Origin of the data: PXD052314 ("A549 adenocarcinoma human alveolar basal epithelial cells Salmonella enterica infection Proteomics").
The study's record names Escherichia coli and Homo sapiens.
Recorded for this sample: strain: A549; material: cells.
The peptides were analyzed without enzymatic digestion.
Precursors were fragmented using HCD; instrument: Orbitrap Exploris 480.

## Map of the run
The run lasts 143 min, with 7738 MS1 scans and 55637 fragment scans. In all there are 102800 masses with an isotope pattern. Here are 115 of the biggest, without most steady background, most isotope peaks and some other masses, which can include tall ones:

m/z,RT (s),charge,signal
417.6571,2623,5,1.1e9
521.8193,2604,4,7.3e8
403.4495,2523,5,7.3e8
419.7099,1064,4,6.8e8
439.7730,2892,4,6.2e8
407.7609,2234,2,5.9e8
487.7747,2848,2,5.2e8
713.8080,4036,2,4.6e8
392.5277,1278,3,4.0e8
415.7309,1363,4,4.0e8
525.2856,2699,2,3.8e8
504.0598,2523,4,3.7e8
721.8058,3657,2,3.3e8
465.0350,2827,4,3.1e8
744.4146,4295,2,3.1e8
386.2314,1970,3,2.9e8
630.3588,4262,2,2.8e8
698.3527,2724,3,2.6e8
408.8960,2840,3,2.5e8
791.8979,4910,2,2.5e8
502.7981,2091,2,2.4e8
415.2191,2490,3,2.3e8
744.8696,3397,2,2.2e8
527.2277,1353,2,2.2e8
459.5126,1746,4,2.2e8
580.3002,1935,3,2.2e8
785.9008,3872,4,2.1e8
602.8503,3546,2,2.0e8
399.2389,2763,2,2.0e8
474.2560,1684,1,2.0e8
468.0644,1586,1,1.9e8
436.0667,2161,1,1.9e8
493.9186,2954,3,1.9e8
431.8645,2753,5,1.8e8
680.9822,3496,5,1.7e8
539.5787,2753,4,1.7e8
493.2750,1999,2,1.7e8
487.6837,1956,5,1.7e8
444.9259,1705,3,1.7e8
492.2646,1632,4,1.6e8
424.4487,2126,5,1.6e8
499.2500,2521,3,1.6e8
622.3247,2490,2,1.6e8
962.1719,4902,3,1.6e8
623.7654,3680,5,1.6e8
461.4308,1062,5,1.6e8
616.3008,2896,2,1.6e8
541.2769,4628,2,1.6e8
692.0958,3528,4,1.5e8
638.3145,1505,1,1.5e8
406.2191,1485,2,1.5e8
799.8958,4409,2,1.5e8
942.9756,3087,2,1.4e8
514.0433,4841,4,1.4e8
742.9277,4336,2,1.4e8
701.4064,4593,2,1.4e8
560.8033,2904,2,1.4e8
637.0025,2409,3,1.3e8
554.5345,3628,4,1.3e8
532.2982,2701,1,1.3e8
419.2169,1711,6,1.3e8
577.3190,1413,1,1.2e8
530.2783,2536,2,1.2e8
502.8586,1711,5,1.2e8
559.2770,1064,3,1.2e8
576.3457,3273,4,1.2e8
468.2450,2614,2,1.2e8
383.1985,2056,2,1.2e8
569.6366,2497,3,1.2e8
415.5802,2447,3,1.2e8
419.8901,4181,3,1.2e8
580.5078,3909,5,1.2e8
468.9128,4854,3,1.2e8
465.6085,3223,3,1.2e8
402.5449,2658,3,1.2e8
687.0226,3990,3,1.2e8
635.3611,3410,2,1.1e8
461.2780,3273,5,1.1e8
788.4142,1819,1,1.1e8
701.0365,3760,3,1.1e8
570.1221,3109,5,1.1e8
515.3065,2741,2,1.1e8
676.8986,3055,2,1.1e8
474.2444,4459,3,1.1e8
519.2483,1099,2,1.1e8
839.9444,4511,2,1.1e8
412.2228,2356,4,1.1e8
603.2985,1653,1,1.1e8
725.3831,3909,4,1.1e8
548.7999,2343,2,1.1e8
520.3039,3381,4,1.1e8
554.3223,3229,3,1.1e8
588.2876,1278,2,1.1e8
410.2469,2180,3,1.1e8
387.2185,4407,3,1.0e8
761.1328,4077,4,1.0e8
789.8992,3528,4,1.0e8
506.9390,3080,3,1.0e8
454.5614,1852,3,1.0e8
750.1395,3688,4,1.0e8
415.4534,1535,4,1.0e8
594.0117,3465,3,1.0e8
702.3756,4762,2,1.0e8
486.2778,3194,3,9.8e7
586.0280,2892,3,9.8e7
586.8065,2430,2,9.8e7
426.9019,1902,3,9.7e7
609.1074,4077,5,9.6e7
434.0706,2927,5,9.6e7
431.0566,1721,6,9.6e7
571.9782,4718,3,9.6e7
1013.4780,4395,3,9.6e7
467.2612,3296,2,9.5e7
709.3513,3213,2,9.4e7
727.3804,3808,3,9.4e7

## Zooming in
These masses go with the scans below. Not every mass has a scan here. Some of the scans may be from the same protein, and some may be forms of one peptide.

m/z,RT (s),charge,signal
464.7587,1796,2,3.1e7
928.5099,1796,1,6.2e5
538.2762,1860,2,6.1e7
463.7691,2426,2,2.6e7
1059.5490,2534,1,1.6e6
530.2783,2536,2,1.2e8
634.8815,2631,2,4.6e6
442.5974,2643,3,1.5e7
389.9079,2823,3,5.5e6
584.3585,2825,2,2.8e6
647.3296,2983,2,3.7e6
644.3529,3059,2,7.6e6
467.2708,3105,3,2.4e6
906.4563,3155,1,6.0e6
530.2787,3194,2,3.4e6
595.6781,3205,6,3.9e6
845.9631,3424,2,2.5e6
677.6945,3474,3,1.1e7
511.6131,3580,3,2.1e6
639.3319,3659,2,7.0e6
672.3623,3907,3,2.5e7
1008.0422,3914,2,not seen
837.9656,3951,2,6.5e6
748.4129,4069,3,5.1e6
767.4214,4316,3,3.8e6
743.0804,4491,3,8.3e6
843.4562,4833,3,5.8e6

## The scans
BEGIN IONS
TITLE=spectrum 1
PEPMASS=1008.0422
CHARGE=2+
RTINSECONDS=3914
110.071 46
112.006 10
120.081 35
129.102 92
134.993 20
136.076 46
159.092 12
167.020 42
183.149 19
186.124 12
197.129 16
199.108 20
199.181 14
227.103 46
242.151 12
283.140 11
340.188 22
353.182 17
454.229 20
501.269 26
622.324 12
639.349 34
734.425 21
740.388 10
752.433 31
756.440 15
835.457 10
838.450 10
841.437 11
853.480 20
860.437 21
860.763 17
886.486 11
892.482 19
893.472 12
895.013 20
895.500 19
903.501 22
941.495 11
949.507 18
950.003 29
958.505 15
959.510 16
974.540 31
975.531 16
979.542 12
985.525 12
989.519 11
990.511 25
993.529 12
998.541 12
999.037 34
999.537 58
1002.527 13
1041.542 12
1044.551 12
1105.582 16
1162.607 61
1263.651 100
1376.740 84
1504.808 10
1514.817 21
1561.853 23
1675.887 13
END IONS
Assigned peaks:
* 501.27 = y5
* 756.44 = y7
* 903.50 = y8
* 974.54 = y9
* 1105.58 = y10
* 1162.61 = y11
* 1263.65 = y12
* 1376.74 = y13
* 1561.85 = y15
* 1675.89 = y16
* 838.45 = y16 2+
* 959.51 = y18 2+
* 227.10 = b2
* 340.19 = b3
* 454.23 = b4
* 639.35 = b6
* 752.43 = b7
* 853.48 = b8
* 1041.54 = b10
* 1514.82 = b14
* 892.48 = b17 2+
* 949.51 = b18 2+
* 886.49 = y8-NH3
* 622.32 = b6-NH3
* 734.43 = b7-H2O
* 835.46 = b8-H2O
* 893.47 = b9-NH3
* 199.11 = a2
* 999.04 = precursor-H2O 2+
* 999.54 = precursor-NH3 2+
* 186.12 = GK internal
* 197.13 = VP internal
* 120.08 = immonium F
* 950.00 = b18 2+ isotope
Peptide call: PELNGKLTGMAFRVPTANV
Estimated probability: 0.99
Not ruled out: -

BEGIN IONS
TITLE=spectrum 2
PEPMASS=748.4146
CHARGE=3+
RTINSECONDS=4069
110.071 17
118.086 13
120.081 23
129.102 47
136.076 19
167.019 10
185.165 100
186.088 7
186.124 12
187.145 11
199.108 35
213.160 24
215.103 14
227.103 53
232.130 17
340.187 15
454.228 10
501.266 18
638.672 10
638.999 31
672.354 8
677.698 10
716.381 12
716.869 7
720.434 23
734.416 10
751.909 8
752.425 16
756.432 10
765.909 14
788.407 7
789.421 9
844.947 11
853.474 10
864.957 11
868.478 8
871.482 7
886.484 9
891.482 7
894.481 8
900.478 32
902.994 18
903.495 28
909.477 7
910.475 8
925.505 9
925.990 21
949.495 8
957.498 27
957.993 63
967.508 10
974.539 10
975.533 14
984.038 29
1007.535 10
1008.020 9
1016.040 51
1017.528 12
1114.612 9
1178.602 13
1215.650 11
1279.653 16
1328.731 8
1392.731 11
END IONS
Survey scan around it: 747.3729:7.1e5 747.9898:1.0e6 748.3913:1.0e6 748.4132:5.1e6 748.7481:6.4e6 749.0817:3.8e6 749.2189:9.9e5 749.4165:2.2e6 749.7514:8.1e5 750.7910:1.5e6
Relative to scan 1, this peptide measures about 228.15 Da heavier. Recurring here: scan 1's y5, y7, y8 and y9.
Assigned peaks:
* 118.09 = y1
* 232.13 = y2
* 501.27 = y5
* 756.43 = y7
* 903.50 = y8
* 974.54 = y9
* 1178.60 = y11
* 1279.65 = y12
* 1392.73 = y13
* 789.42 = y15 2+
* 902.99 = y17 2+
* 967.51 = y18 2+
* 1016.04 = y19 2+
* 677.70 = y19 3+
* 213.16 = b2
* 215.10 = y2-NH3
* 886.48 = y8-NH3
* 957.50 = y9-NH3
* 1215.65 = y12-CH4SO
* 1328.73 = y13-CH4SO
* 751.91 = y14-H2O 2+
* 894.48 = y17-NH3 2+
* 984.04 = y19-CH4SO 2+
* 1007.54 = y19-NH3 2+
* 185.17 = a2
* 340.19 = IPE internal
* 454.23 = PELN internal
* 120.08 = immonium F
Peptide call: VIPELNGKLTGM(+15.99)AFRVPTANV
Estimated probability: 0.99
Not ruled out: -

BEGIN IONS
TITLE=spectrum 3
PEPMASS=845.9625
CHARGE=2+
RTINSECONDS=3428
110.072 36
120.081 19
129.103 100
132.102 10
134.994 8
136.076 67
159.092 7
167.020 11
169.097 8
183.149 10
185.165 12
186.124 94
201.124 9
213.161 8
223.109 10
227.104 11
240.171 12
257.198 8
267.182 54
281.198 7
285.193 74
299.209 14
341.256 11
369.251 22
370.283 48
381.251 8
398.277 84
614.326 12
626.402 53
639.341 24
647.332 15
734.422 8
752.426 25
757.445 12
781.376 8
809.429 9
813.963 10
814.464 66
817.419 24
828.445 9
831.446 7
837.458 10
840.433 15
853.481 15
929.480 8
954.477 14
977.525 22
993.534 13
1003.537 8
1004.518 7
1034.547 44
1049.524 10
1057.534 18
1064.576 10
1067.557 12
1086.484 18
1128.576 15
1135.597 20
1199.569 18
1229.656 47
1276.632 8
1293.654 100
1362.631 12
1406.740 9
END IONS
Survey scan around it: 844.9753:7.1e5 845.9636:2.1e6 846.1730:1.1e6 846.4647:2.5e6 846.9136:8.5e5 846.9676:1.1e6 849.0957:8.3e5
Assigned peaks:
* 840.43 = y8
* 954.48 = y9
* 1067.56 = y10
* 1293.65 = y12
* 647.33 = y12 2+
* 1406.74 = y13
* 186.12 = b2
* 285.19 = b3
* 398.28 = b4
* 1229.66 = y12-CH4SO
* 1276.63 = y12-NH3
* 169.10 = b2-NH3
* 267.18 = b3-H2O
* 381.25 = b4-NH3
* 257.20 = a3
* 370.28 = a4
* 813.96 = precursor-CH4SO 2+
* 837.46 = precursor-NH3 2+
* 299.21 = GKL internal
* 341.26 = KVI internal
* 120.08 = immonium F
Peptide call: GKVIPELNGKLTGM(+15.99)AF
Estimated probability: 0.45
Not ruled out: GKVLPELNGKLTGM(+15.99)AF (0.45)
Likely co-fragmented peptide: SRGDVVNQDDLYQAL/2 at m/z 846.91, with y1 132.10, b6 614.33, b10 1086.48, b11 1199.57, b12 1362.63

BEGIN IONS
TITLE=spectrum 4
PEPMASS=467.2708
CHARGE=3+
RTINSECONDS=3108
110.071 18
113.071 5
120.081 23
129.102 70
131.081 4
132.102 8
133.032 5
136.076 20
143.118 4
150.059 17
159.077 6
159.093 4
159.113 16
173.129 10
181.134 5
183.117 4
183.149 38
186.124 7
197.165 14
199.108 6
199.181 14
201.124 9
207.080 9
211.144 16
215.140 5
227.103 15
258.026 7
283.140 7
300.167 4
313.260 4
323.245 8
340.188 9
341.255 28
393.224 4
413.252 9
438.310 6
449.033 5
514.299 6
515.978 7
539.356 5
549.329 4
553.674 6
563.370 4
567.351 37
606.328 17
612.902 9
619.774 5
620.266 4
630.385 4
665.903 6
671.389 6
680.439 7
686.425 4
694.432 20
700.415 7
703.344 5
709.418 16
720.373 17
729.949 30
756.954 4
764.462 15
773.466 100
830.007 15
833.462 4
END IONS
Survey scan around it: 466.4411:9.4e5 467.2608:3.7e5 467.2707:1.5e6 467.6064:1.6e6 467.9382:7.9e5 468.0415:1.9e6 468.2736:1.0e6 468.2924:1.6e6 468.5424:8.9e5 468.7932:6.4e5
Assigned peaks:
* 150.06 = y1
* 207.08 = y2
* 606.33 = y6
* 720.37 = y7
* 833.46 = y8
* 341.26 = b3
* 438.31 = b4
* 567.35 = b5
* 680.44 = b6
* 703.34 = y7-NH3
* 211.14 = b2-NH3
* 323.25 = b3-H2O
* 313.26 = a3
* 539.36 = a5
* 300.17 = NGK internal
* 340.19 = IPE internal
* 413.25 = LNGK internal
Peptide call: KVIPELNGKLTGM
Estimated probability: 0.50
Not ruled out: KVLPELNGKLTGM (0.50)

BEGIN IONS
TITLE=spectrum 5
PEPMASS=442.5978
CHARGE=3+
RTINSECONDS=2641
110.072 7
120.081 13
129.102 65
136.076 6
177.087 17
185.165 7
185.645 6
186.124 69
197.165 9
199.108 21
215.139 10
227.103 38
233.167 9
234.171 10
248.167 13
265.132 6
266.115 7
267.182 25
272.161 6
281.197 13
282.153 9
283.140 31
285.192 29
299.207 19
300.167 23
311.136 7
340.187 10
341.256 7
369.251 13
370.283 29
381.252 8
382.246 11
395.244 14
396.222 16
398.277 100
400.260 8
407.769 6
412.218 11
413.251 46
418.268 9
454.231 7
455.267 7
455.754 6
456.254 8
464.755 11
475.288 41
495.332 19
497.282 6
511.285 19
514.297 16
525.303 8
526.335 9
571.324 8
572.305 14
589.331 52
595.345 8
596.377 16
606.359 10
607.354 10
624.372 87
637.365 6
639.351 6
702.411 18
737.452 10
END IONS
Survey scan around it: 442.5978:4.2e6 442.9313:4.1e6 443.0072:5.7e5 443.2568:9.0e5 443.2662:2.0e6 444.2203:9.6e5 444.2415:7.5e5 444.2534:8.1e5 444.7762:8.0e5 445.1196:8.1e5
Assigned peaks:
* 177.09 = y2
* 418.27 = y4
* 475.29 = y5
* 589.33 = y6
* 702.41 = y7
* 464.76 = y9 2+
* 186.12 = b2
* 285.19 = b3
* 398.28 = b4
* 495.33 = b5
* 248.17 = b5 2+
* 624.37 = b6
* 737.45 = b7
* 272.16 = y3-H2O
* 400.26 = y4-H2O
* 571.32 = y6-H2O
* 572.31 = y6-NH3
* 455.75 = y9-H2O 2+
* 267.18 = b3-H2O
* 381.25 = b4-NH3
* 606.36 = b6-H2O
* 607.35 = b6-NH3
* 370.28 = a4
* 596.38 = a6
* 199.11 = PE-CO internal
* 215.14 = LT internal
* 227.10 = PE internal
* 299.21 = GKL internal
* 300.17 = NGK internal
* 340.19 = IPE internal
* 341.26 = KVI internal
* 413.25 = LNGK internal
* 454.23 = PELN internal
* 639.35 = PELNGK internal
Peptide call: GKVIPELNGKLTG
Estimated probability: 0.50
Not ruled out: GKVLPELNGKLTG (0.50)

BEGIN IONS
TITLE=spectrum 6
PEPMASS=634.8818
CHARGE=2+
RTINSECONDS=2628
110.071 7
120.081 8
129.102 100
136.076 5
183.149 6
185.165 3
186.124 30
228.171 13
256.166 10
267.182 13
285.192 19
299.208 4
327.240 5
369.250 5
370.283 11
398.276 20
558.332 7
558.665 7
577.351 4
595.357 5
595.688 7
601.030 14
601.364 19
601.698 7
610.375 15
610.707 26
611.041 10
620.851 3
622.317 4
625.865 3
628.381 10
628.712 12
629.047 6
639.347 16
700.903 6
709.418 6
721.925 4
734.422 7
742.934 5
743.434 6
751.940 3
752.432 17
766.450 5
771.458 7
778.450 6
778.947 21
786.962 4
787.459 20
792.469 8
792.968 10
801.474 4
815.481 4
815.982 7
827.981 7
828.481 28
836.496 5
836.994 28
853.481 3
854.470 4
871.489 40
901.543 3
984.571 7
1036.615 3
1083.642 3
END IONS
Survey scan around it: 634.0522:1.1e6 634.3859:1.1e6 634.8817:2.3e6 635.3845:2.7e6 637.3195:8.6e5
Assigned peaks:
* 871.49 = y8
* 984.57 = y9
* 1083.64 = y10
* 186.12 = b2
* 285.19 = b3
* 398.28 = b4
* 1036.62 = b10
* 853.48 = y8-H2O
* 854.47 = y8-NH3
* 267.18 = b3-H2O
* 370.28 = a4
* 299.21 = GKL internal
* 639.35 = PELNGK internal
Peptide call: GKVIPELNGKLT
Estimated probability: 0.45
Not ruled out: GKVLPELNGKLT (0.45)

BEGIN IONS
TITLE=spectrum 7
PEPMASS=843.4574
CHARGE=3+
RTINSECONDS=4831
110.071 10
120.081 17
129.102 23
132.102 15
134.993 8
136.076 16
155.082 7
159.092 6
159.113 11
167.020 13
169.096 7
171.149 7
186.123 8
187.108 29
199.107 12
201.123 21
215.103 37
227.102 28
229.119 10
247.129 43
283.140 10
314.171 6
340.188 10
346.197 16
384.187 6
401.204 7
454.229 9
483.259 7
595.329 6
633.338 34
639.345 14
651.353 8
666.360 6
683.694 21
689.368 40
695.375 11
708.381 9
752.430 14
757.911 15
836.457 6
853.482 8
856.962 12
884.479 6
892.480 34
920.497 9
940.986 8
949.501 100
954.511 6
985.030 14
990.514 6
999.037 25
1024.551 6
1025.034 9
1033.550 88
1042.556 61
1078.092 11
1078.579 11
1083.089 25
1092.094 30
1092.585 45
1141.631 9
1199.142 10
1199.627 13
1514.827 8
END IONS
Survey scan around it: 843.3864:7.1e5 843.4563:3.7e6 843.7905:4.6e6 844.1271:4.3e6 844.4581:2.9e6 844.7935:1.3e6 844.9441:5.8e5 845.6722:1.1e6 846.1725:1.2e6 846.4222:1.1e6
Relative to scan 1, the neutral mass is about 513.28 Da heavier. Recurring here: scan 1's b3, b4, b6, b7, b8, b14, b17 2+ and b18 2+.
Assigned peaks:
* 132.10 = y1
* 247.13 = y2
* 346.20 = y3
* 227.10 = b2
* 340.19 = b3
* 454.23 = b4
* 639.35 = b6
* 752.43 = b7
* 853.48 = b8
* 708.38 = b13 2+
* 1514.83 = b14
* 757.91 = b14 2+
* 856.96 = b16 2+
* 892.48 = b17 2+
* 949.50 = b18 2+
* 999.04 = b19 2+
* 1042.56 = b20 2+
* 1092.09 = b21 2+
* 1141.63 = b22 2+
* 1199.14 = b23 2+
* 229.12 = y2-H2O
* 836.46 = b8-NH3
* 940.99 = b18-NH3 2+
* 990.51 = b19-NH3 2+
* 1033.55 = b20-H2O 2+
* 1083.09 = b21-H2O 2+
* 199.11 = a2
* 159.11 = VS-CO internal
* 169.10 = VS-H2O internal
* 186.12 = GK internal
* 187.11 = VS internal
* 215.10 = VD internal
* 314.17 = VVD internal
* 384.19 = PTAN internal
* 401.20 = SVVD internal
* 483.26 = PTANV internal
* 120.08 = immonium F
Peptide call: PELNGKLTGMAFRVPTANVSVVDL
Estimated probability: 0.99
Not ruled out: -

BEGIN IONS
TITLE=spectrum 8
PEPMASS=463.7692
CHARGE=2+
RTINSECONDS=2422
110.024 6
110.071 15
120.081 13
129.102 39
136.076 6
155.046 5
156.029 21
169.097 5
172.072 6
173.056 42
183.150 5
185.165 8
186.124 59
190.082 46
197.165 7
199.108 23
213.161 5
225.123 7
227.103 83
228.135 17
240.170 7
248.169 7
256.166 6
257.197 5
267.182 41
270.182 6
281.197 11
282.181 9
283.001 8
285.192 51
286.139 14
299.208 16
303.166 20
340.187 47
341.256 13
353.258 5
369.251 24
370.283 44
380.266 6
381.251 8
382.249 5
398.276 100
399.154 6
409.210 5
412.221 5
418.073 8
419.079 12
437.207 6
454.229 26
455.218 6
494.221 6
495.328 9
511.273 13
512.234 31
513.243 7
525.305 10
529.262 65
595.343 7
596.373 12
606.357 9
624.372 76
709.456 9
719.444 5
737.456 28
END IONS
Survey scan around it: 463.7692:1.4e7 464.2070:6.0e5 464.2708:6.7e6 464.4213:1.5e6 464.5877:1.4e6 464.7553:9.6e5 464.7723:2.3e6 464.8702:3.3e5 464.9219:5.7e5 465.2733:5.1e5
Assigned peaks:
* 190.08 = y2
* 303.17 = y3
* 529.26 = y5
* 186.12 = b2
* 285.19 = b3
* 398.28 = b4
* 495.33 = b5
* 248.17 = b5 2+
* 624.37 = b6
* 737.46 = b7
* 172.07 = y2-H2O
* 173.06 = y2-NH3
* 286.14 = y3-NH3
* 512.23 = y5-NH3
* 169.10 = b2-NH3
* 267.18 = b3-H2O
* 380.27 = b4-H2O
* 381.25 = b4-NH3
* 606.36 = b6-H2O
* 719.44 = b7-H2O
* 257.20 = a3
* 370.28 = a4
* 596.37 = a6
* 709.46 = a7
* 185.17 = VI-CO internal
* 199.11 = PE-CO internal
* 213.16 = VI internal
* 227.10 = PE internal
* 228.14 = LN internal
* 340.19 = IPE internal
* 341.26 = KVI internal
* 454.23 = PELN internal
Peptide call: GKVIPELNG
Estimated probability: 0.50
Not ruled out: GKVLPELNG (0.50)

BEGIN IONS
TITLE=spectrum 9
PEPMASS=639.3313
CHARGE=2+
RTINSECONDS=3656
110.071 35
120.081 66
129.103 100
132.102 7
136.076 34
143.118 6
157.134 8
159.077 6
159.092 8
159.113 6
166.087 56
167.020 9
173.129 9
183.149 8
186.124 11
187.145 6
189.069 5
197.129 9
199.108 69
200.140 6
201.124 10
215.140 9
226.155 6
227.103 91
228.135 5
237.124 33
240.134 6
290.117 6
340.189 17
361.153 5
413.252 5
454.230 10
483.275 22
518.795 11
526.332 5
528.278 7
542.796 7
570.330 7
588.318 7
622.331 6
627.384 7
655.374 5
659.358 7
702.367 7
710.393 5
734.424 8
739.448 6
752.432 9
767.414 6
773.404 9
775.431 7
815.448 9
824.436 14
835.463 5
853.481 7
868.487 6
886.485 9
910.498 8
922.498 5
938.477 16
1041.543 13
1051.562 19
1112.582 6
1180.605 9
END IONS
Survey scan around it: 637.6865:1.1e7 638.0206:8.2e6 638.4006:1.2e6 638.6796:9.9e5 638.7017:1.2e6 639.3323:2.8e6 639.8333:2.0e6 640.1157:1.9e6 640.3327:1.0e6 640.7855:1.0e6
Relative to scan 1, the neutral mass is about 737.42 Da lighter. Recurring here: that scan's b2, b3, b4, b7, b8 and b10. Shifted by that mass: scan 1's y9 to 237.12 (y2 here), y15 to 824.44 (y8 here), y16 to 938.48 (y9 here).
Assigned peaks:
* 166.09 = y1
* 237.12 = y2
* 767.41 = y7
* 824.44 = y8
* 938.48 = y9
* 1051.56 = y10
* 1180.61 = y11
* 227.10 = b2
* 340.19 = b3
* 454.23 = b4
* 752.43 = b7
* 853.48 = b8
* 910.50 = b9
* 1041.54 = b10
* 1112.58 = b11
* 734.42 = b7-H2O
* 835.46 = b8-H2O
* 199.11 = a2
* 159.08 = TG internal
* 186.12 = GK internal
* 187.15 = LT-CO internal
* 189.07 = GM internal
* 197.13 = LT-H2O internal
* 200.14 = LN-CO internal
* 215.14 = LT internal
* 228.14 = LN internal
* 290.12 = TGM internal
* 361.15 = TGMA internal
* 413.25 = LNGK internal
* 120.08 = immonium F
Peptide call: PELNGKLTGMAF
Estimated probability: 0.99
Not ruled out: -

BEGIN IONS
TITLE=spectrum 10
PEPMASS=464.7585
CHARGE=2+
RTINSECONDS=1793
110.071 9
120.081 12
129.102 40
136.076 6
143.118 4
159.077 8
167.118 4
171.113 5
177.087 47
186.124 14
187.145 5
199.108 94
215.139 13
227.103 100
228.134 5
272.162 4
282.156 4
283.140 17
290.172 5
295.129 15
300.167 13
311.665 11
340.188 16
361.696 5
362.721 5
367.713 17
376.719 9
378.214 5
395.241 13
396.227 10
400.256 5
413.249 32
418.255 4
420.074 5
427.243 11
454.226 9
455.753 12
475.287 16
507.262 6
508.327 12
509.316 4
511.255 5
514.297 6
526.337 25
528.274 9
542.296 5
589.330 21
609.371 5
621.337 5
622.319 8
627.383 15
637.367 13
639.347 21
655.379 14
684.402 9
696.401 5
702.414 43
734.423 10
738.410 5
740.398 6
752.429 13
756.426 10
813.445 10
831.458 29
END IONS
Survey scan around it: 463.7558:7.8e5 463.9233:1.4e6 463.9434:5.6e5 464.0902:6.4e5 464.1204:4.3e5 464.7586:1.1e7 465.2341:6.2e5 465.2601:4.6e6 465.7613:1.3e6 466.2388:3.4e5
Compared with scan 9, this peptide measures about 349.15 Da lighter. Recurring here: scan 9's b2, b3, b4 and b7. Shifted by that mass: scan 9's y8 to 475.29 (y5 here), y9 to 589.33 (y6 here), y10 to 702.41 (y7 here), y11 to 831.46 (y8 here).
Assigned peaks:
* 177.09 = y2
* 290.17 = y3
* 475.29 = y5
* 589.33 = y6
* 702.41 = y7
* 831.46 = y8
* 227.10 = b2
* 340.19 = b3
* 454.23 = b4
* 511.26 = b5
* 639.35 = b6
* 752.43 = b7
* 376.72 = b7 2+
* 427.24 = b8 2+
* 159.08 = y2-H2O
* 272.16 = y3-H2O
* 400.26 = y4-H2O
* 684.40 = y7-H2O
* 813.45 = y8-H2O
* 621.34 = b6-H2O
* 622.32 = b6-NH3
* 311.67 = b6-NH3 2+
* 734.42 = b7-H2O
* 367.71 = b7-H2O 2+
* 199.11 = a2
* 455.75 = precursor-H2O 2+
* 186.12 = GK internal
* 187.15 = LT-CO internal
* 215.14 = LT internal
* 228.13 = LN internal
* 300.17 = NGK internal
* 413.25 = LNGK internal
Peptide call: PELNGKLTG
Estimated probability: 0.99
Not ruled out: -

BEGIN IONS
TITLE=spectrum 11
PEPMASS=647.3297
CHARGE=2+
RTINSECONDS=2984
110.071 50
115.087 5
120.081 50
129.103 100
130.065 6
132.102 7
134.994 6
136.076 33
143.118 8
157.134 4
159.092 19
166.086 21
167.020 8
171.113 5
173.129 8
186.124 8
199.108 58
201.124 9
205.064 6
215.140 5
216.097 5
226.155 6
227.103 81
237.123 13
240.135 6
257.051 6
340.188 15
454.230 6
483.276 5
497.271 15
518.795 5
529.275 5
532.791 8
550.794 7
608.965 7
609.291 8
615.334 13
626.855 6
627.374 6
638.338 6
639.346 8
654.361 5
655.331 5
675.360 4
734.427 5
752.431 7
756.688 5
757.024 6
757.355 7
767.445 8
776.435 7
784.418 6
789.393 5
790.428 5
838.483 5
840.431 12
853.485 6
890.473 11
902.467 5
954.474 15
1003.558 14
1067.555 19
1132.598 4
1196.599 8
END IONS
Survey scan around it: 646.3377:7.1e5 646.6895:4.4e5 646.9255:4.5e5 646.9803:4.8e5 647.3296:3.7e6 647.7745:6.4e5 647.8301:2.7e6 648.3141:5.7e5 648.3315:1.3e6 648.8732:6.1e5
Against scan 9, the neutral mass is about 16.00 Da heavier. Recurring here: scan 9's b2, b3, b4, b7, b8, y1 and y2. Moved by the same mass: scan 9's y8 to 840.43, y9 to 954.47, y10 to 1067.56, y11 to 1196.60.
Assigned peaks:
* 166.09 = y1
* 237.12 = y2
* 840.43 = y8
* 954.47 = y9
* 1067.56 = y10
* 1196.60 = y11
* 227.10 = b2
* 340.19 = b3
* 454.23 = b4
* 639.35 = b6
* 752.43 = b7
* 853.49 = b8
* 529.28 = b10 2+
* 776.44 = y8-CH4SO
* 890.47 = y9-CH4SO
* 1003.56 = y10-CH4SO
* 1132.60 = y11-CH4SO
* 734.43 = b7-H2O
* 199.11 = a2
* 615.33 = precursor-CH4SO 2+
* 120.08 = immonium F
Peptide call: PELNGKLTGM(+15.99)AF
Estimated probability: 0.99
Not ruled out: -

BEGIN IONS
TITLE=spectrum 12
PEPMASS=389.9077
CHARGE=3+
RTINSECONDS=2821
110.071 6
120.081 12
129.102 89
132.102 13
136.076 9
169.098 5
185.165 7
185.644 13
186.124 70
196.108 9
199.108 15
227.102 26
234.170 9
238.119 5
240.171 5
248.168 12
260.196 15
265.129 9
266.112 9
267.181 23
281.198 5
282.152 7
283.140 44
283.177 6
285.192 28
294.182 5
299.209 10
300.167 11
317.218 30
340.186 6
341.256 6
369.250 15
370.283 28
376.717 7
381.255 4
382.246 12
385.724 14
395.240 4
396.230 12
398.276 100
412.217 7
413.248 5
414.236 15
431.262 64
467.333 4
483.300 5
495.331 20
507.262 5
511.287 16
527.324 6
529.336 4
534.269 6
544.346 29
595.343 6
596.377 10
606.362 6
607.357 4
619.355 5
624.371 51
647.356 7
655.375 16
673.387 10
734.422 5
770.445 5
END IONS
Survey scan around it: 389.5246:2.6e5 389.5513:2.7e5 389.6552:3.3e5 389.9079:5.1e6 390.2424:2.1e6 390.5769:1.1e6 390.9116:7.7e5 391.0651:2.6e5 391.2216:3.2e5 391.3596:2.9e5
Assigned peaks:
* 132.10 = y1
* 260.20 = y2
* 317.22 = y3
* 431.26 = y4
* 544.35 = y5
* 673.39 = y6
* 770.45 = y7
* 385.72 = y7 2+
* 186.12 = b2
* 285.19 = b3
* 398.28 = b4
* 495.33 = b5
* 248.17 = b5 2+
* 624.37 = b6
* 299.21 = y3-H2O
* 413.25 = y4-H2O
* 414.24 = y4-NH3
* 527.32 = y5-NH3
* 655.38 = y6-H2O
* 376.72 = y7-H2O 2+
* 169.10 = b2-NH3
* 267.18 = b3-H2O
* 606.36 = b6-H2O
* 370.28 = a4
* 467.33 = a5
* 596.38 = a6
* 199.11 = PE-CO internal
* 227.10 = PE internal
* 300.17 = NGK internal
* 340.19 = IPE internal
* 341.26 = KVI internal
Peptide call: GKVIPELNGKL
Estimated probability: 0.50
Not ruled out: GKVLPELNGKL (0.50)

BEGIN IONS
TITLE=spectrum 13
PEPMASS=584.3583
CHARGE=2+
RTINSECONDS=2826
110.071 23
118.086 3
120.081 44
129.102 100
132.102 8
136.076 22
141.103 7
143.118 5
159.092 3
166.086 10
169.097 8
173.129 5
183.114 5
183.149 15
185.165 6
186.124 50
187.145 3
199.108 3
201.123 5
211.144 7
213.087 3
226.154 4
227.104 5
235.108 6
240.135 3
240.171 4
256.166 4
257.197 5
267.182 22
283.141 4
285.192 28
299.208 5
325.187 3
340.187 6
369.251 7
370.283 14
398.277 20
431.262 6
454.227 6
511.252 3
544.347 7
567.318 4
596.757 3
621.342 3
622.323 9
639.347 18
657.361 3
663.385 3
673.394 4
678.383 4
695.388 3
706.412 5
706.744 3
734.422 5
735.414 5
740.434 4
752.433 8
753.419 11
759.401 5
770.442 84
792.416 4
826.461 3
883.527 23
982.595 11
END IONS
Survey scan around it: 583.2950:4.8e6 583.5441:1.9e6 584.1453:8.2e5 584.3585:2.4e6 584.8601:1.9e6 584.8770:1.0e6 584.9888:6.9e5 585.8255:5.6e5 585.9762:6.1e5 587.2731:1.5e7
Assigned peaks:
* 132.10 = y1
* 431.26 = y4
* 544.35 = y5
* 673.39 = y6
* 770.44 = y7
* 883.53 = y8
* 982.60 = y9
* 186.12 = b2
* 285.19 = b3
* 398.28 = b4
* 299.21 = y3-H2O
* 752.43 = y7-H2O
* 753.42 = y7-NH3
* 169.10 = b2-NH3
* 267.18 = b3-H2O
* 257.20 = a3
* 370.28 = a4
* 183.15 = IP-CO internal
* 199.11 = PE-CO internal
* 211.14 = IP internal
* 227.10 = PE internal
* 340.19 = IPE internal
* 454.23 = PELN internal
* 511.25 = PELNG internal
* 639.35 = PELNGK internal
Peptide call: GKVIPELNGKL
Estimated probability: 0.50
Not ruled out: GKVLPELNGKL (0.50)

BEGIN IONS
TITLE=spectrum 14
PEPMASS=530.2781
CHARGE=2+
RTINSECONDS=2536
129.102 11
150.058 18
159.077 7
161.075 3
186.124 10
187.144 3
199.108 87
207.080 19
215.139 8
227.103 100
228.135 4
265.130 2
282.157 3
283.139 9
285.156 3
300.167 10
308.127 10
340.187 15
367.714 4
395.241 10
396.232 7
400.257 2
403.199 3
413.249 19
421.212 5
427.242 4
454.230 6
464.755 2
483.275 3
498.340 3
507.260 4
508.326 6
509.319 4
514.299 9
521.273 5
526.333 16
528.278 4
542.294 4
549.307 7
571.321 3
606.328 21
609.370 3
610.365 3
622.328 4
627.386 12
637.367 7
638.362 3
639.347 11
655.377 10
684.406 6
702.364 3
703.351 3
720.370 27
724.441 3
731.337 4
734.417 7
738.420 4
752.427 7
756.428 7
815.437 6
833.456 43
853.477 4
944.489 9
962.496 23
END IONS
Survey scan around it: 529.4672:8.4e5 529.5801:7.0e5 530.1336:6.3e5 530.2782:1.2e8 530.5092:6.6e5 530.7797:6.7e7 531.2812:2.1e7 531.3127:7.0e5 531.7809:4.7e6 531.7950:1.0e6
Against scan 10, this peptide measures about 131.04 Da heavier. Recurring here: that scan's b2, b3, b4, b6, b7 and b8 2+. Moved by the same mass: scan 10's y2 to 308.13 (y3 here), y3 to 421.21 (y4 here), y5 to 606.33 (y6 here), y6 to 720.37 (y7 here), y7 to 833.46 (y8 here).
Assigned peaks:
* 150.06 = y1
* 207.08 = y2
* 308.13 = y3
* 421.21 = y4
* 549.31 = y5
* 606.33 = y6
* 720.37 = y7
* 833.46 = y8
* 962.50 = y9
* 227.10 = b2
* 340.19 = b3
* 454.23 = b4
* 639.35 = b6
* 752.43 = b7
* 853.48 = b8
* 427.24 = b8 2+
* 403.20 = y4-H2O
* 702.36 = y7-H2O
* 703.35 = y7-NH3
* 815.44 = y8-H2O
* 944.49 = y9-H2O
* 734.42 = b7-H2O
* 367.71 = b7-H2O 2+
* 199.11 = a2
* 521.27 = precursor-H2O 2+
* 159.08 = TG internal
* 186.12 = GK internal
* 187.14 = LT-CO internal
* 215.14 = LT internal
* 228.14 = LN internal
* 285.16 = LNG internal
* 300.17 = NGK internal
* 400.26 = GKLT internal
* 413.25 = LNGK internal
Peptide call: PELNGKLTGM
Estimated probability: 0.99
Not ruled out: -

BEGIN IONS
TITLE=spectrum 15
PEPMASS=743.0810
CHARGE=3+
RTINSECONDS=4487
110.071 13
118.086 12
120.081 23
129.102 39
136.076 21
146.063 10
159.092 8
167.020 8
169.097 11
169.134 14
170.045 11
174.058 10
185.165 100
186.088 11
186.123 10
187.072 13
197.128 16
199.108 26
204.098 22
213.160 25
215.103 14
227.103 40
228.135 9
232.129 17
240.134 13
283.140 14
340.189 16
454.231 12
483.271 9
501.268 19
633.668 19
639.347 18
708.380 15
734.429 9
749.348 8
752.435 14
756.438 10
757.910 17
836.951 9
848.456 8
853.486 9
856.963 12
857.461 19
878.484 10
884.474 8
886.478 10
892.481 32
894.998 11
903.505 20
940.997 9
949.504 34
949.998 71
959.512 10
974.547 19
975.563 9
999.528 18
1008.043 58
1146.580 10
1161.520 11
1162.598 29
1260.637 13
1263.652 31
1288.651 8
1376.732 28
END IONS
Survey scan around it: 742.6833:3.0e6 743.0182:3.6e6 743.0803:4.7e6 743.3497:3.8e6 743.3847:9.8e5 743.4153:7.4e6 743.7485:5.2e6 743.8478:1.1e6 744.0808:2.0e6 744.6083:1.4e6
Relative to scan 2, the neutral mass is about 16.00 Da lighter. Recurring here: scan 2's b2, y1, y2, y5, y7, y8 and y9. Shifted by that mass, divided by the ion's charge: that scan's y11 to 1162.60, y12 to 1263.65, y13 to 1376.73, y17 2+ to 895.00, y18 2+ to 959.51.
Assigned peaks:
* 118.09 = y1
* 232.13 = y2
* 501.27 = y5
* 756.44 = y7
* 903.51 = y8
* 974.55 = y9
* 1162.60 = y11
* 1263.65 = y12
* 1376.73 = y13
* 895.00 = y17 2+
* 959.51 = y18 2+
* 1008.04 = y19 2+
* 213.16 = b2
* 215.10 = y2-NH3
* 886.48 = y8-NH3
* 999.53 = y19-NH3 2+
* 185.17 = a2
* 340.19 = IPE internal
* 454.23 = PELN internal
* 639.35 = PELNGK internal
* 120.08 = immonium F
Peptide call: VIPELNGKLTGMAFRVPTANV
Estimated probability: 0.99
Not ruled out: -

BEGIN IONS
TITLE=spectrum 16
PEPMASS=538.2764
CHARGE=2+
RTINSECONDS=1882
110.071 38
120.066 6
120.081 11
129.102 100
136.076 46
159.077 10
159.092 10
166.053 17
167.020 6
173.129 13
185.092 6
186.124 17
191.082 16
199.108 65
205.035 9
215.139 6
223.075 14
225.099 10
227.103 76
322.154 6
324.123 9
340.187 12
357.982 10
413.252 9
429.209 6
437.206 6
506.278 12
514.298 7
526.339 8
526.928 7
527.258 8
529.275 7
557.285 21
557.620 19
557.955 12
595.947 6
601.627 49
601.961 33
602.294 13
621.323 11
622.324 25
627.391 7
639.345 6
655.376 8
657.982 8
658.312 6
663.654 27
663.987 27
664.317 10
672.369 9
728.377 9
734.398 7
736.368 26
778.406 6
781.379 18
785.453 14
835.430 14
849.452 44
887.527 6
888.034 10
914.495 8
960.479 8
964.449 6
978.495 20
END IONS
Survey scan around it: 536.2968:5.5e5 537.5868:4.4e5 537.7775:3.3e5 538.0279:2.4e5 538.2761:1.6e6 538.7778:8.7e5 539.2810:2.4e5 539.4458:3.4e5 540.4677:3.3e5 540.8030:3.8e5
Compared with scan 14, the neutral mass is about 16.00 Da heavier. Shared peaks include scan 14's b2, b3 and b6. Shifted by that mass: scan 14's y1 to 166.05, y2 to 223.08, y3 to 324.12, y4 to 437.21, y6 to 622.32.
Assigned peaks:
* 166.05 = y1
* 223.08 = y2
* 324.12 = y3
* 437.21 = y4
* 622.32 = y6
* 736.37 = y7
* 849.45 = y8
* 978.50 = y9
* 227.10 = b2
* 340.19 = b3
* 639.35 = b6
* 159.08 = y2-CH4SO
* 672.37 = y7-CH4SO
* 785.45 = y8-CH4SO
* 914.50 = y9-CH4SO
* 960.48 = y9-H2O
* 199.11 = a2
* 506.28 = precursor-CH4SO 2+
* 529.28 = precursor-H2O 2+
* 413.25 = LNGK internal
Peptide call: PELNGKLTGM(+15.99)
Estimated probability: 0.99
Not ruled out: -

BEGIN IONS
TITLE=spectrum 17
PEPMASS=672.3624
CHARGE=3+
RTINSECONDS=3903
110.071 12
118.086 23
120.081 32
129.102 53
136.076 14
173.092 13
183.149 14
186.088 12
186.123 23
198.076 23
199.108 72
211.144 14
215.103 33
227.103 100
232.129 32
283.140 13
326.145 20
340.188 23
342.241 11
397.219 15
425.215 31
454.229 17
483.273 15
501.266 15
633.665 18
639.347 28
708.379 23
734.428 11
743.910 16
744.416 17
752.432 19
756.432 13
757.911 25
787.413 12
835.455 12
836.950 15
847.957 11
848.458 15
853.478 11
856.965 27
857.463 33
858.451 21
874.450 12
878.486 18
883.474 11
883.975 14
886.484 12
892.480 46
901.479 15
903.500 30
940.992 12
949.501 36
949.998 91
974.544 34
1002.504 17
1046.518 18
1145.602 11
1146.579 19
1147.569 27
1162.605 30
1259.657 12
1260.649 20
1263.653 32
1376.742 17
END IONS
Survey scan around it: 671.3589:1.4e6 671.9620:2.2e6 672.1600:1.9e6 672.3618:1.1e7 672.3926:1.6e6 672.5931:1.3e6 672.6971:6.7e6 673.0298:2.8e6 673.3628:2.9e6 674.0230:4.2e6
The same neutral mass as scan 1, in a different charge state and at about the same time. Shared peaks include scan 1's b18 2+, y5, y7, y8, y9, y11, y12 and y13.
Assigned peaks:
* 118.09 = y1
* 232.13 = y2
* 501.27 = y5
* 756.43 = y7
* 903.50 = y8
* 974.54 = y9
* 1162.61 = y11
* 1263.65 = y12
* 1376.74 = y13
* 227.10 = b2
* 340.19 = b3
* 454.23 = b4
* 639.35 = b6
* 752.43 = b7
* 853.48 = b8
* 1259.66 = b12
* 708.38 = b13 2+
* 757.91 = b14 2+
* 856.97 = b16 2+
* 892.48 = b17 2+
* 949.50 = b18 2+
* 215.10 = y2-NH3
* 886.48 = y8-NH3
* 743.91 = y14-H2O 2+
* 734.43 = b7-H2O
* 847.96 = b16-H2O 2+
* 848.46 = b16-NH3 2+
* 883.47 = b17-H2O 2+
* 883.98 = b17-NH3 2+
* 940.99 = b18-NH3 2+
* 199.11 = a2
* 173.09 = TA internal
* 186.09 = AN internal
* 186.12 = GK internal
* 120.08 = immonium F
* 744.42 = y14-H2O 2+ isotope
* 857.46 = b16 2+ isotope
Peptide call: PELNGKLTGMAFRVPTANV
Estimated probability: 0.99
Not ruled out: -

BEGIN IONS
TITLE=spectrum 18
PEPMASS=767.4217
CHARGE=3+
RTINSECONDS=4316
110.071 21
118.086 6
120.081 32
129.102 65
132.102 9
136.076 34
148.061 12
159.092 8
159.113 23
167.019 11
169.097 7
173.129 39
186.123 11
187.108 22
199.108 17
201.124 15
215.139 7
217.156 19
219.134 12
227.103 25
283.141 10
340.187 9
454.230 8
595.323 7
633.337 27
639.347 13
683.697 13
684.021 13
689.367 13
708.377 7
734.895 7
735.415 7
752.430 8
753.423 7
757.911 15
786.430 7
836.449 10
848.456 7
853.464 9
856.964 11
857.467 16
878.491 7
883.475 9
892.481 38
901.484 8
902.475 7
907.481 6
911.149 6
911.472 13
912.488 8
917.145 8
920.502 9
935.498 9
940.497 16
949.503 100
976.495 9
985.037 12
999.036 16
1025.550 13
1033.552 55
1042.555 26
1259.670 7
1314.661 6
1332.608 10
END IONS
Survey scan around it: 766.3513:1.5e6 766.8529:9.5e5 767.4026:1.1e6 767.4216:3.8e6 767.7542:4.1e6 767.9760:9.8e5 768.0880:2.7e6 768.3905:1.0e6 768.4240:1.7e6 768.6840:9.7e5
Compared with scan 7, this peptide measures about 228.11 Da lighter. Recurring here: scan 7's b7, b13 2+, b14 2+, b16 2+, b17 2+, b18 2+, b19 2+ and b20 2+. Shifted by that mass: that scan's y3 to 118.09 (y1 here).
Assigned peaks:
* 118.09 = y1
* 217.16 = y2
* 786.43 = y8
* 227.10 = b2
* 340.19 = b3
* 454.23 = b4
* 639.35 = b6
* 752.43 = b7
* 708.38 = b13 2+
* 757.91 = b14 2+
* 856.96 = b16 2+
* 892.48 = b17 2+
* 949.50 = b18 2+
* 999.04 = b19 2+
* 1042.56 = b20 2+
* 836.45 = b8-NH3
* 848.46 = b16-NH3 2+
* 883.48 = b17-H2O 2+
* 940.50 = b18-H2O 2+
* 1033.55 = b20-H2O 2+
* 199.11 = a2
* 159.11 = VS-CO internal
* 169.10 = VS-H2O internal
* 186.12 = GK internal
* 187.11 = VS internal
* 215.14 = LT internal
* 120.08 = immonium F
* 857.47 = b16 2+ isotope
Peptide call: PELNGKLTGMAFRVPTANVSVV
Estimated probability: 0.99
Not ruled out: -

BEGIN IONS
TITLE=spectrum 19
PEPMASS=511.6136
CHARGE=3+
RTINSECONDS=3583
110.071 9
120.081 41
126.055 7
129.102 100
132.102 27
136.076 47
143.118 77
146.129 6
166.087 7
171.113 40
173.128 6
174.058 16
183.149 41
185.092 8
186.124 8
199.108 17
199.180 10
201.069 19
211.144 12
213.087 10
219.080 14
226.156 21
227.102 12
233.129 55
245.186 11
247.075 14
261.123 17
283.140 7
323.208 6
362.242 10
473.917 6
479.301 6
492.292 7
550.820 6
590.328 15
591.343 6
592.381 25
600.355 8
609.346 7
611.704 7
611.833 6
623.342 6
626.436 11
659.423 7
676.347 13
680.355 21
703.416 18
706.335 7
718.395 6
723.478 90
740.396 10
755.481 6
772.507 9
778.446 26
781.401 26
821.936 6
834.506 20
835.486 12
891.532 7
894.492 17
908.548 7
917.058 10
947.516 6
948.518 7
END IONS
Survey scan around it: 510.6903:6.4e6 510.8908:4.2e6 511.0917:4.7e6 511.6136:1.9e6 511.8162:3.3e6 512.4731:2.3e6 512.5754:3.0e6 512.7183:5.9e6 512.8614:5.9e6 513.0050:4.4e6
Against scan 14, this peptide measures about 473.28 Da heavier. The peaks in common include scan 14's b2. Moved by the same mass: scan 14's y2 to 680.36 (y6 here), y3 to 781.40 (y7 here), y4 to 894.49 (y8 here).
Assigned peaks:
* 492.29 = y4
* 680.36 = y6
* 781.40 = y7
* 894.49 = y8
* 718.40 = y13 2+
* 227.10 = b2
* 199.11 = a2
* 120.08 = immonium F
Peptide call: PELNGKLTGMAFRV
Estimated probability: 0.90
Not ruled out: -

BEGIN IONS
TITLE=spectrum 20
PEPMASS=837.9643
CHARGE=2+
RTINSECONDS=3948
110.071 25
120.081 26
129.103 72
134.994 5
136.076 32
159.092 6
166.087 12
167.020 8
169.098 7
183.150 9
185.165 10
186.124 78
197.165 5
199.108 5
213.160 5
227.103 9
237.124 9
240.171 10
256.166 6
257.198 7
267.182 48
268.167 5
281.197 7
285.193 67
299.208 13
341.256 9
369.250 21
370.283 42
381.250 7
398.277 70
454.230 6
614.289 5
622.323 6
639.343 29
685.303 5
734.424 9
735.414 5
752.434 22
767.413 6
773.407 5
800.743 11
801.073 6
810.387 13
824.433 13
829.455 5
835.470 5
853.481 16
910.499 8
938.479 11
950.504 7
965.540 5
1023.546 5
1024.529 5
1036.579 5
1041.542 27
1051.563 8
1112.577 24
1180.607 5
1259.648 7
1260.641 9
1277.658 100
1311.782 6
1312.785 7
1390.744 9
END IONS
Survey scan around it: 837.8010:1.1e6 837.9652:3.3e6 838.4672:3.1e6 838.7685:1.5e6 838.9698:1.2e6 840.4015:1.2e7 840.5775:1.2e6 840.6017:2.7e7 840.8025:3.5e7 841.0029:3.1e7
Assigned peaks:
* 166.09 = y1
* 237.12 = y2
* 767.41 = y7
* 824.43 = y8
* 938.48 = y9
* 1051.56 = y10
* 1180.61 = y11
* 1277.66 = y12
* 1390.74 = y13
* 186.12 = b2
* 285.19 = b3
* 398.28 = b4
* 1259.65 = y12-H2O
* 1260.64 = y12-NH3
* 169.10 = b2-NH3
* 267.18 = b3-H2O
* 268.17 = b3-NH3
* 381.25 = b4-NH3
* 257.20 = a3
* 370.28 = a4
* 829.46 = precursor-NH3 2+
* 185.17 = VI-CO internal
* 199.11 = PE-CO internal
* 213.16 = VI internal
* 227.10 = PE internal
* 299.21 = GKL internal
* 341.26 = KVI internal
* 454.23 = PELN internal
* 639.34 = PELNGK internal
* 120.08 = immonium F
Peptide call: GKVIPELNGKLTGMAF
Estimated probability: 0.50
Not ruled out: GKVLPELNGKLTGMAF (0.50)

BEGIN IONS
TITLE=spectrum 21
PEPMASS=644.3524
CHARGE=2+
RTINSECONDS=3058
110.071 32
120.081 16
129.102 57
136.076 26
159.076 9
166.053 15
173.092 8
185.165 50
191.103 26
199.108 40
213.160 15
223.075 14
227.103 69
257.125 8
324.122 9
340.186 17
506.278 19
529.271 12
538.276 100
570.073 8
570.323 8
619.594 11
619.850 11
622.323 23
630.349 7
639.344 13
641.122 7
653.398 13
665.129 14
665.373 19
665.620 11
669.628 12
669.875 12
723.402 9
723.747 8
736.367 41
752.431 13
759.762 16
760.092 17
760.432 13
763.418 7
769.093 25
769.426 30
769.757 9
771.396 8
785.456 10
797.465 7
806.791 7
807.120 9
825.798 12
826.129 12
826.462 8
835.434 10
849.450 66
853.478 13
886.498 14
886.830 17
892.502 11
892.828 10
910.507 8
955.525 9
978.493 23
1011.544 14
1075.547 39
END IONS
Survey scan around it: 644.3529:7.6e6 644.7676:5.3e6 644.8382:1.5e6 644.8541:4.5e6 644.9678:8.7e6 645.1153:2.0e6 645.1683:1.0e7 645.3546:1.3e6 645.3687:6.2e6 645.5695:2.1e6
Assigned peaks:
* 166.05 = y1
* 223.08 = y2
* 324.12 = y3
* 622.32 = y6
* 736.37 = y7
* 849.45 = y8
* 978.49 = y9
* 1075.55 = y10
* 538.28 = y10 2+
* 213.16 = b2
* 723.40 = b7
* 159.08 = y2-CH4SO
* 785.46 = y8-CH4SO
* 1011.54 = y10-CH4SO
* 506.28 = y10-CH4SO 2+
* 529.27 = y10-H2O 2+
* 185.17 = a2
* 340.19 = IPE internal
* 639.34 = PELNGK internal
Peptide call: VIPELNGKLTGM(+15.99)
Estimated probability: 0.50
Not ruled out: VLPELNGKLTGM(+15.99) (0.50)

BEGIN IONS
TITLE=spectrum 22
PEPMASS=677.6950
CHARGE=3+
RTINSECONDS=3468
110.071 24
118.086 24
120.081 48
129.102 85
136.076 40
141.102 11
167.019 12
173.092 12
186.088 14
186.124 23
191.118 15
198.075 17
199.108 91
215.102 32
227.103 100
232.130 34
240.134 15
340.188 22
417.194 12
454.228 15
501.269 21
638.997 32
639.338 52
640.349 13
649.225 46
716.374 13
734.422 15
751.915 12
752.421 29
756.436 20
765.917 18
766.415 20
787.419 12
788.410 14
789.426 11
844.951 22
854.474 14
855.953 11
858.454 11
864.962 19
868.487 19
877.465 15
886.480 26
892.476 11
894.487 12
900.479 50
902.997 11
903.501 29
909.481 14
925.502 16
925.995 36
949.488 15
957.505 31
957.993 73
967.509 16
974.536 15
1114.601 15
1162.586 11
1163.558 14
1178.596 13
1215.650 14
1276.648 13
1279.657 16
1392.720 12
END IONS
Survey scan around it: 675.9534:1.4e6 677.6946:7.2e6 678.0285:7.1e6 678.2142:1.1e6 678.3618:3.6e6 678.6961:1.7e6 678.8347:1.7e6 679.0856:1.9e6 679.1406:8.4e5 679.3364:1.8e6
Against scan 1, this peptide measures about 15.99 Da heavier. The peaks in common include that scan's b3, b4, b6, b7, y5, y7, y8 and y9. Moved by the same mass, divided by the ion's charge: scan 1's b17 2+ to 900.48, b18 2+ to 957.51, y11 to 1178.60, y12 to 1279.66, y13 to 1392.72.
Assigned peaks:
* 118.09 = y1
* 232.13 = y2
* 501.27 = y5
* 756.44 = y7
* 903.50 = y8
* 974.54 = y9
* 1178.60 = y11
* 1279.66 = y12
* 1392.72 = y13
* 789.43 = y15 2+
* 903.00 = y17 2+
* 967.51 = y18 2+
* 227.10 = b2
* 340.19 = b3
* 454.23 = b4
* 639.34 = b6
* 752.42 = b7
* 716.37 = b13 2+
* 765.92 = b14 2+
* 864.96 = b16 2+
* 900.48 = b17 2+
* 957.51 = b18 2+
* 215.10 = y2-NH3
* 886.48 = y8-NH3
* 1114.60 = y11-CH4SO
* 1215.65 = y12-CH4SO
* 751.92 = y14-H2O 2+
* 894.49 = y17-NH3 2+
* 734.42 = b7-H2O
* 892.48 = b9-H2O
* 855.95 = b16-H2O 2+
* 199.11 = a2
* 173.09 = TA internal
* 186.09 = AN internal
* 186.12 = GK internal
* 120.08 = immonium F
* 766.42 = b14 2+ isotope
Peptide call: PELNGKLTGM(+15.99)AFRVPTANV
Estimated probability: 0.99
Not ruled out: -

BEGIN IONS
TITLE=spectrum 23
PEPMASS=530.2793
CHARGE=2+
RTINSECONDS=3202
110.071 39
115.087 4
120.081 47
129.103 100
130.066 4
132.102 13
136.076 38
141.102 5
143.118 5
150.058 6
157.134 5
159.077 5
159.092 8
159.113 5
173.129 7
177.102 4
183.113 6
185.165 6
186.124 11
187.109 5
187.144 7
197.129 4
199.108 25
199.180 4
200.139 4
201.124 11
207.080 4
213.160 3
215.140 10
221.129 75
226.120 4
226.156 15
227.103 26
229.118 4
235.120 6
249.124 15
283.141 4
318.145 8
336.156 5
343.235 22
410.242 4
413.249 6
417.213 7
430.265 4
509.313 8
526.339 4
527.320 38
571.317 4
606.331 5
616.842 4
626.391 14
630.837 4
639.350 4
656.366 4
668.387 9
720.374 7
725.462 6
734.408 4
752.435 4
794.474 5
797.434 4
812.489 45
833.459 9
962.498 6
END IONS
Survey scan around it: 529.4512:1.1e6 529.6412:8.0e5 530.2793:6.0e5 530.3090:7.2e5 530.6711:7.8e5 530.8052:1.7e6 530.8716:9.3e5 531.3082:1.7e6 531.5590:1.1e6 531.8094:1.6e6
Same precursor as scan 14, but 11 min later. The peaks in common include that scan's b6, b7, y1, y2, y6, y7, y8 and y9.
Assigned peaks:
* 150.06 = y1
* 207.08 = y2
* 606.33 = y6
* 720.37 = y7
* 833.46 = y8
* 962.50 = y9
* 227.10 = b2
* 639.35 = b6
* 752.44 = b7
* 199.11 = a2
Peptide call: PELNGKLTGM
Estimated probability: 0.90
Not ruled out: -
Likely co-fragmented peptide: TFSVVPSPKV/2 at m/z 530.81, with b2 249.12, b3 336.16, y3 343.24, y4 430.27, y5 527.32, y6 626.39, y7 725.46, y8 812.49

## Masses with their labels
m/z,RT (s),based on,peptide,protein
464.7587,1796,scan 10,PELNGKLTG,GAPDH (or a close relative)
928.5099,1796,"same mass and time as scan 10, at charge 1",PELNGKLTG,GAPDH (or a close relative)
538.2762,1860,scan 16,PELNGKLTGM(+15.99),GAPDH (or a close relative)
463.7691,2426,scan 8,GKVIPELNG (I or L uncertain),GAPDH (or a close relative)
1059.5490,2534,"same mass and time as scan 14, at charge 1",PELNGKLTGM,GAPDH (or a close relative)
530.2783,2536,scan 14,PELNGKLTGM,GAPDH (or a close relative)
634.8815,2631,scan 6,GKVIPELNGKLT (I or L uncertain),GAPDH (or a close relative)
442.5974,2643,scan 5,GKVIPELNGKLTG (I or L uncertain),GAPDH (or a close relative)
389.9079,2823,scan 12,GKVIPELNGKL (I or L uncertain),GAPDH (or a close relative)
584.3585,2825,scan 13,GKVIPELNGKL (I or L uncertain),GAPDH (or a close relative)
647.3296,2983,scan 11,PELNGKLTGM(+15.99)AF,GAPDH (or a close relative)
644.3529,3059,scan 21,VIPELNGKLTGM(+15.99) (I or L uncertain),GAPDH (or a close relative)
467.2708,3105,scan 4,KVIPELNGKLTGM (I or L uncertain),GAPDH (or a close relative)
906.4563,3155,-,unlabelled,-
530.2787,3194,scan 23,PELNGKLTGM,GAPDH (or a close relative)
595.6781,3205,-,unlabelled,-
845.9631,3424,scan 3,GKVIPELNGKLTGM(+15.99)AF (I or L uncertain),GAPDH (or a close relative)
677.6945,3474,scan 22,PELNGKLTGM(+15.99)AFRVPTANV,GAPDH
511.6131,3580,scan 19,PELNGKLTGMAFRV,GAPDH (or a close relative)
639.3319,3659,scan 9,PELNGKLTGMAF,GAPDH (or a close relative)
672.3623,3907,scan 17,PELNGKLTGMAFRVPTANV,GAPDH
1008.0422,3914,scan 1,PELNGKLTGMAFRVPTANV,GAPDH
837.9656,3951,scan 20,GKVIPELNGKLTGMAF (I or L uncertain),GAPDH (or a close relative)
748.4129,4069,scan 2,VIPELNGKLTGM(+15.99)AFRVPTANV,GAPDH
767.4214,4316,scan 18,PELNGKLTGMAFRVPTANVSVV,GAPDH
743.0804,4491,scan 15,VIPELNGKLTGMAFRVPTANV,GAPDH
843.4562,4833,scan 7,PELNGKLTGMAFRVPTANVSVVDL,GAPDH

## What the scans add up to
- Scans 1, 2, 3, 4, 5, 6, 7, 8, 9, 10, 11, 12, 13, 14, 15, 16, 17, 18, 19, 20, 21, 22 and 23: 15 peptides of Glyceraldehyde-3-phosphate dehydrogenase (GAPDH, P04406). These scans cover residues 218-245 of its 335 residues. 11 of the peptides could also come from a close relative.